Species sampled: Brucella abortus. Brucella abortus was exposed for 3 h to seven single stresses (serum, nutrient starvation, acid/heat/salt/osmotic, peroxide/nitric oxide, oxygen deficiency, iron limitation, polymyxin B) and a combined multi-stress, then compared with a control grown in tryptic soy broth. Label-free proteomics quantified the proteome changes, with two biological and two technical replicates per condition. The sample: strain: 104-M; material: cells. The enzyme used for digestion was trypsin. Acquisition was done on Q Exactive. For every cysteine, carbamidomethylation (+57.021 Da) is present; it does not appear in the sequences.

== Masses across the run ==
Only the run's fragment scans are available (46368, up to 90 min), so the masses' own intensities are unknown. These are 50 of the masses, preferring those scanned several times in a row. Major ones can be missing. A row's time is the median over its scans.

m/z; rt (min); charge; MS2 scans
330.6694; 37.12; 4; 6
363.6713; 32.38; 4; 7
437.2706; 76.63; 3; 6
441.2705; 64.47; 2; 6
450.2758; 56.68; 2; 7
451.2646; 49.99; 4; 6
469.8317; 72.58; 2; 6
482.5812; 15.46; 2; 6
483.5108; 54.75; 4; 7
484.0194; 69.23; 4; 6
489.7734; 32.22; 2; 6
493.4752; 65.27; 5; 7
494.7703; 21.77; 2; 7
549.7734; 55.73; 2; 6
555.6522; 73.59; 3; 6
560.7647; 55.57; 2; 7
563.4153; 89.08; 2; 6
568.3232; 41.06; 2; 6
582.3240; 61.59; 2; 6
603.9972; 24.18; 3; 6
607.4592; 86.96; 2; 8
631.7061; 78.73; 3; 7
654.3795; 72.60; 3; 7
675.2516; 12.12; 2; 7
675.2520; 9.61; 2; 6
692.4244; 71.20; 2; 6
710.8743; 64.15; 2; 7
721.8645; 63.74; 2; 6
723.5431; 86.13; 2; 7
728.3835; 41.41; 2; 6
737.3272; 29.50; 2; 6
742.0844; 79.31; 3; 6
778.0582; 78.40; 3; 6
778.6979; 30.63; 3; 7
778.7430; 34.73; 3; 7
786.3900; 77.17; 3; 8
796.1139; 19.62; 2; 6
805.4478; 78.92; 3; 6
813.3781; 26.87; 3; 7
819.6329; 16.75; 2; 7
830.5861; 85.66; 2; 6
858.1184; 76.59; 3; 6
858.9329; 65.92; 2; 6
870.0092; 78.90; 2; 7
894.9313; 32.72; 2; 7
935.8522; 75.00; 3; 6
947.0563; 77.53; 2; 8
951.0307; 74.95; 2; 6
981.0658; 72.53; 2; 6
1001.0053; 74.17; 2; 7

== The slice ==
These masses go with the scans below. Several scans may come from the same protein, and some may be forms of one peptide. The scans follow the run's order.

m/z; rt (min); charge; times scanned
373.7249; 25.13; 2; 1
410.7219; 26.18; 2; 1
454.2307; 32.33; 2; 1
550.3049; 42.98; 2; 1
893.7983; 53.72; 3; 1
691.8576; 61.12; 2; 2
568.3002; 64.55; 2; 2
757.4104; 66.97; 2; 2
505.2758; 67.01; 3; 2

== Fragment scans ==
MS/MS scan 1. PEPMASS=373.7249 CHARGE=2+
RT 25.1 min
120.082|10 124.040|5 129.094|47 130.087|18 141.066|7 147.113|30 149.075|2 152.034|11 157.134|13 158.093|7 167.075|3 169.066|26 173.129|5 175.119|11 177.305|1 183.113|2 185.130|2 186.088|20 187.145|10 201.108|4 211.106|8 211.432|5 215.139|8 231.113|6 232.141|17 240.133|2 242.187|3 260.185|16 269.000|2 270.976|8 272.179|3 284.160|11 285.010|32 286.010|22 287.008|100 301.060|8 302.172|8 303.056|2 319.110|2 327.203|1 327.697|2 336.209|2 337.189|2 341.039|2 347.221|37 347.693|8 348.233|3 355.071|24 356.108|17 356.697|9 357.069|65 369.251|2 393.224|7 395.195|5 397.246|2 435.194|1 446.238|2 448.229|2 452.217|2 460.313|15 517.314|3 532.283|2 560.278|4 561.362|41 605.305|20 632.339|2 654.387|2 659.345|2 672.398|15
Likeliest peptide: GQTLSLK
How sure: likely, 75%
Source protein: Oligopeptide transport system permease protein OppC (BruAb2_0687, Q577U0), if the peptide is right
Explained peaks: 147.113 -> y1 | 460.313 -> y4 | 561.362 -> y5 | 186.088 -> b2 | 130.087 -> y1-NH3 | 242.187 -> y2-H2O | 272.179 -> y5-H2O++ | 672.398 -> y6-NH3 | 336.209 -> y6-H2O++ | 158.093 -> a2

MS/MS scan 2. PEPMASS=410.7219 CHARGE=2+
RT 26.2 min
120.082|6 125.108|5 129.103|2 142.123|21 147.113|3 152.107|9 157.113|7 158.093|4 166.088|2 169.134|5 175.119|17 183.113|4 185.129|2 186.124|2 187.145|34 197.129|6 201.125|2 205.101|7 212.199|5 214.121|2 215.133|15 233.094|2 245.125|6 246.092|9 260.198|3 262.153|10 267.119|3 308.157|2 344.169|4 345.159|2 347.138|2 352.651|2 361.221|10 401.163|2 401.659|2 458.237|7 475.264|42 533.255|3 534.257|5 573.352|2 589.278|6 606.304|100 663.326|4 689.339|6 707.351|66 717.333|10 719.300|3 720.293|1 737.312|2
Likeliest peptide: LTMNVSR
How sure: confident, 99%
Source protein: Oligopeptide transport system permease protein OppC (BruAb2_0687, Q577U0)
Explained peaks: 175.119 -> y1 | 262.153 -> y2 | 361.221 -> y3 | 475.264 -> y4 | 606.304 -> y5 | 707.351 -> y6 | 158.093 -> y1-NH3 | 245.125 -> y2-NH3 | 458.237 -> y4-NH3 | 589.278 -> y5-NH3 | 689.339 -> y6-H2O | 197.129 -> b2-H2O | 187.145 -> a2 | 186.124 -> int(NV-CO) | 205.101 -> int(TM-CO) | 214.121 -> int(NV) | 233.094 -> int(TM) | 246.092 -> int(MN) | 345.159 -> int(MNV) | 347.138 -> int(TMN)

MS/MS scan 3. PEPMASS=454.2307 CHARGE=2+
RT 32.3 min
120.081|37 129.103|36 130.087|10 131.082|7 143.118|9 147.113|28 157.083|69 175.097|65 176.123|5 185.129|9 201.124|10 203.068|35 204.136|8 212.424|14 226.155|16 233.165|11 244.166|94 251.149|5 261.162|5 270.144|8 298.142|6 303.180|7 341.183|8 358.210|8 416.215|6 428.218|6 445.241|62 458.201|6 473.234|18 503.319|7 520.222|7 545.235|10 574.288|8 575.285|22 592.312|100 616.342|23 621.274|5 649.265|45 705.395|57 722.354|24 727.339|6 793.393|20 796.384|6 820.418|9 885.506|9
Likeliest peptide: SDLFSNPK
How sure: confident, 99%
Source protein: Oligopeptide transport system permease protein OppC (BruAb2_0687, Q577U0)
Explained peaks: 147.113 -> y1 | 244.166 -> y2 | 358.210 -> y3 | 445.241 -> y4 | 592.312 -> y5 | 705.395 -> y6 | 820.418 -> y7 | 203.068 -> b2 | 129.103 -> y1-H2O | 130.087 -> y1-NH3 | 226.155 -> y2-H2O | 341.183 -> y3-NH3 | 428.218 -> y4-NH3 | 575.285 -> y5-NH3 | 298.142 -> b3-H2O | 233.165 -> int(LF-CO) | 261.162 -> int(LF) | 120.081 -> imm. F

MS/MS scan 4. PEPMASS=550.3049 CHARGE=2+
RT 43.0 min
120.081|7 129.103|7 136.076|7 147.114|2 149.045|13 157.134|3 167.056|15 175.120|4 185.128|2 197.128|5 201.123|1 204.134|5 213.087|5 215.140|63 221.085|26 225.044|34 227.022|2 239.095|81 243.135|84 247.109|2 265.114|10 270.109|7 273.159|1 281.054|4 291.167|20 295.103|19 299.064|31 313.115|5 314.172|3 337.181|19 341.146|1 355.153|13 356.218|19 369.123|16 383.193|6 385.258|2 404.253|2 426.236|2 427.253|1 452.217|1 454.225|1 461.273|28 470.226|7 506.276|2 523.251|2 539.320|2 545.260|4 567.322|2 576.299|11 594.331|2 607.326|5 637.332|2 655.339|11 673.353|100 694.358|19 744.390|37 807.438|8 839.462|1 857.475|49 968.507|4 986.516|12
Likeliest peptide: IELAPDGLSGK
How sure: confident, 99%
Source protein: Oligopeptide transport system permease protein OppC (BruAb2_0687, Q577U0)
Explained peaks: 147.114 -> y1 | 204.134 -> y2 | 291.167 -> y3 | 404.253 -> y4 | 461.273 -> y5 | 576.299 -> y6 | 673.353 -> y7 | 337.181 -> y7++ | 744.390 -> y8 | 857.475 -> y9 | 986.516 -> y10 | 243.135 -> b2 | 356.218 -> b3 | 427.253 -> b4 | 129.103 -> y1-H2O | 273.159 -> y3-H2O | 655.339 -> y7-H2O | 839.462 -> y9-H2O | 968.507 -> y10-H2O | 215.140 -> a2 | 157.134 -> int(LA-CO) | 185.128 -> int(LA) | 201.123 -> int(LS) | 213.087 -> int(PD) | 270.109 -> int(PDG) | 314.172 -> int(ELA) | 341.146 -> int(APDG) | 383.193 -> int(PDGL) | 470.226 -> int(PDGLS)

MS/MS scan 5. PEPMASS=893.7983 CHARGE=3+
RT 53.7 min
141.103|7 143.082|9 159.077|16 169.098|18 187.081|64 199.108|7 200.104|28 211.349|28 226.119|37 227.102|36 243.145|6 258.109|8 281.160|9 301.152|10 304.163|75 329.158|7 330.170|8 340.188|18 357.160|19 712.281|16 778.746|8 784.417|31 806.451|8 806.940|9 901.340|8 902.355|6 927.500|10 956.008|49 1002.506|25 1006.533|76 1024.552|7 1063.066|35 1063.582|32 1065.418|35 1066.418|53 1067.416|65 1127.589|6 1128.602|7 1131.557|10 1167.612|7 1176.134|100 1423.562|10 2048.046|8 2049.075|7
Likeliest peptide: AAGEPELTGNQLVLNVTAQRPTDER
How sure: probable, 90%
Source protein: Oligopeptide transport system permease protein OppC (BruAb2_0687, Q577U0)
Explained peaks: 304.163 -> y2 | 806.451 -> y14++ | 927.500 -> y16++ | 956.008 -> y17++ | 1006.533 -> y18++ | 1063.066 -> y19++ | 1127.589 -> y20++ | 1176.134 -> y21++ | 143.082 -> b2 | 200.104 -> b3 | 1167.612 -> y21-NH3++ | 258.109 -> int(AGE) | 301.152 -> int(TAQ) | 340.188 -> int(PEL)

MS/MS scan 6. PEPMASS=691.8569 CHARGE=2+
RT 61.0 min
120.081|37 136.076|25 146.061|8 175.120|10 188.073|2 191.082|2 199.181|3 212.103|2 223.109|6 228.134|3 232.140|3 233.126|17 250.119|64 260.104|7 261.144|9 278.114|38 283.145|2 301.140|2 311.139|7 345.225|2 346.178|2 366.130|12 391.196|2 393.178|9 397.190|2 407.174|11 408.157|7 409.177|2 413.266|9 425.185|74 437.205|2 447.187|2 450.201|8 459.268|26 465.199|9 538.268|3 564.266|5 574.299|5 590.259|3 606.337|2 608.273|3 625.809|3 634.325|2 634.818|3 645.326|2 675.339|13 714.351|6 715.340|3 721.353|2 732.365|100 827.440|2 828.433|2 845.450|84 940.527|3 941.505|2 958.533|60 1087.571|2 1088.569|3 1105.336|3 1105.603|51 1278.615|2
Likeliest peptide: NYFLLGTDNLGR
How sure: confident, 99%
Source protein: Oligopeptide transport system permease protein OppC (BruAb2_0687, Q577U0)
Explained peaks: 175.120 -> y1 | 232.140 -> y2 | 345.225 -> y3 | 459.268 -> y4 | 574.299 -> y5 | 675.339 -> y6 | 732.365 -> y7 | 845.450 -> y8 | 958.533 -> y9 | 1105.603 -> y10 | 278.114 -> b2 | 425.185 -> b3 | 538.268 -> b4 | 714.351 -> y7-H2O | 715.340 -> y7-NH3 | 827.440 -> y8-H2O | 940.527 -> y9-H2O | 941.505 -> y9-NH3 | 1088.569 -> y10-NH3 | 260.104 -> b2-H2O | 407.174 -> b3-H2O | 408.157 -> b3-NH3 | 634.325 -> b5-NH3 | 250.119 -> a2 | 397.190 -> a3 | 228.134 -> int(NL) | 283.145 -> int(YF-CO) | 311.139 -> int(YF) | 120.081 -> imm. F | 136.076 -> imm. Y

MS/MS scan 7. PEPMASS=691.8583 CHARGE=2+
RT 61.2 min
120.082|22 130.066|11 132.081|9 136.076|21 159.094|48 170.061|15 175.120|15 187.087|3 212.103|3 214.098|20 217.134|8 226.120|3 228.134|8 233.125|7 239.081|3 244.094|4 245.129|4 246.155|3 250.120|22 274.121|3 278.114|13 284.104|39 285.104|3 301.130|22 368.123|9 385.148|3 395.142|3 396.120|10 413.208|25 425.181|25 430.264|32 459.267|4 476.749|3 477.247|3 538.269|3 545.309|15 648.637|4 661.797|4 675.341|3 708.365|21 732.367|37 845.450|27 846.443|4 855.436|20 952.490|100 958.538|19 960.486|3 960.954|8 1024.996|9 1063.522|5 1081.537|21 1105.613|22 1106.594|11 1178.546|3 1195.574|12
Same precursor as scan 6 and at about the same time. Recurring here: scan 6's b4, y1, y4, y6, y7, y8, y9 and y10.
Likeliest peptide: NYFLLGTDNLGR
How sure: confident, 99%
Source protein: Oligopeptide transport system permease protein OppC (BruAb2_0687, Q577U0)
Explained peaks: 175.120 -> y1 | 459.267 -> y4 | 675.341 -> y6 | 732.367 -> y7 | 845.450 -> y8 | 958.538 -> y9 | 1105.613 -> y10 | 278.114 -> b2 | 425.181 -> b3 | 538.269 -> b4 | 708.365 -> b6 | 250.120 -> a2 | 120.082 -> imm. F | 136.076 -> imm. Y

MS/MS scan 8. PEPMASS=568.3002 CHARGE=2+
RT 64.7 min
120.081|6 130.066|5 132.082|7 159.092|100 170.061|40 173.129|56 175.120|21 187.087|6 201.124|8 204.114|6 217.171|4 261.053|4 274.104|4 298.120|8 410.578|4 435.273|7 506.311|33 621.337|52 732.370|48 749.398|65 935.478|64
Likeliest peptide: SLWQDAFLR
How sure: confident, 99%
Source protein: Oligopeptide transport system permease protein OppC (BruAb2_0687, Q577U0)
Explained peaks: 175.120 -> y1 | 435.273 -> y3 | 506.311 -> y4 | 621.337 -> y5 | 749.398 -> y6 | 935.478 -> y7 | 201.124 -> b2 | 732.370 -> y6-NH3 | 173.129 -> a2 | 120.081 -> imm. F | 159.092 -> imm. W

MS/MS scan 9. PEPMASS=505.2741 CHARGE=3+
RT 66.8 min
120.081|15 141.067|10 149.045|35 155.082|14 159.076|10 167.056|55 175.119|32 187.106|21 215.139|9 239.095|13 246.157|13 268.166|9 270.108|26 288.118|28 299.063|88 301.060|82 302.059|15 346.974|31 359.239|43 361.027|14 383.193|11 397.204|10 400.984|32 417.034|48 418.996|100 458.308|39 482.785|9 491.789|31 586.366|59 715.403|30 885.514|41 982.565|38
Likeliest peptide: ADTIMPGLEQVLAR
How sure: confident, 99%
Source protein: Oligopeptide transport system permease protein OppC (BruAb2_0687, Q577U0)
Explained peaks: 175.119 -> y1 | 246.157 -> y2 | 359.239 -> y3 | 458.308 -> y4 | 586.366 -> y5 | 715.403 -> y6 | 885.514 -> y8 | 982.565 -> y9 | 491.789 -> y9++ | 288.118 -> b3 | 482.785 -> y9-H2O++ | 270.108 -> b3-H2O | 383.193 -> b4-H2O | 159.076 -> a2 | 155.082 -> int(PG) | 215.139 -> int(TI) | 268.166 -> int(PGL)

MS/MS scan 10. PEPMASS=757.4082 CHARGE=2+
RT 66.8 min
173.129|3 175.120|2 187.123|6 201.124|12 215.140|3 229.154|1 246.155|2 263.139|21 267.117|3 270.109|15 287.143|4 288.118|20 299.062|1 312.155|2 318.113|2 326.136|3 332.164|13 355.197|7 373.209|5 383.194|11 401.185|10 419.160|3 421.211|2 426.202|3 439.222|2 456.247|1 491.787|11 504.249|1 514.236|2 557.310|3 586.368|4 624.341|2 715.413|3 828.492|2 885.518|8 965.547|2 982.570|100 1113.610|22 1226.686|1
The same neutral mass as scan 9, in a different charge state and at about the same time. Shared peaks include that scan's b3, y1, y2, y5, y6, y8, y9 and y9++.
Likeliest peptide: ADTIMPGLEQVLAR
How sure: confident, 99%
Source protein: Oligopeptide transport system permease protein OppC (BruAb2_0687, Q577U0)
Explained peaks: 175.120 -> y1 | 246.155 -> y2 | 586.368 -> y5 | 715.413 -> y6 | 828.492 -> y7 | 885.518 -> y8 | 982.570 -> y9 | 491.787 -> y9++ | 1113.610 -> y10 | 557.310 -> y10++ | 1226.686 -> y11 | 288.118 -> b3 | 965.547 -> y9-NH3 | 270.109 -> b3-H2O | 383.194 -> b4-H2O | 514.236 -> b5-H2O | 215.140 -> int(TI) | 624.341 -> int(PGLEQV)

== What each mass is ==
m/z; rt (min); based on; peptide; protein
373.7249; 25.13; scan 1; GQTLSLK (uncertain); Oligopeptide transport system permease protein OppC (Q577U0), if the peptide is right
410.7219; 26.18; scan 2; LTMNVSR; Oligopeptide transport system permease protein OppC (Q577U0)
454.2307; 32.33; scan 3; SDLFSNPK; Oligopeptide transport system permease protein OppC (Q577U0)
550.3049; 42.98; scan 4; IELAPDGLSGK; Oligopeptide transport system permease protein OppC (Q577U0)
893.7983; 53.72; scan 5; AAGEPELTGNQLVLNVTAQRPTDER; Oligopeptide transport system permease protein OppC (Q577U0)
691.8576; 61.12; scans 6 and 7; NYFLLGTDNLGR; Oligopeptide transport system permease protein OppC (Q577U0)
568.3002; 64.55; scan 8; SLWQDAFLR; Oligopeptide transport system permease protein OppC (Q577U0)
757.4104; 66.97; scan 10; ADTIMPGLEQVLAR; Oligopeptide transport system permease protein OppC (Q577U0)
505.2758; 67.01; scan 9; ADTIMPGLEQVLAR; Oligopeptide transport system permease protein OppC (Q577U0)

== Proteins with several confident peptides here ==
- Scans 2, 3, 4, 5, 6, 7, 8, 9 and 10: 7 peptides of Oligopeptide transport system permease protein OppC (BruAb2_0687, Q577U0). These scans cover residues 19-27, 79-92, 97-121 and 129-166 of its 377 residues. Scan 1 may belong here too.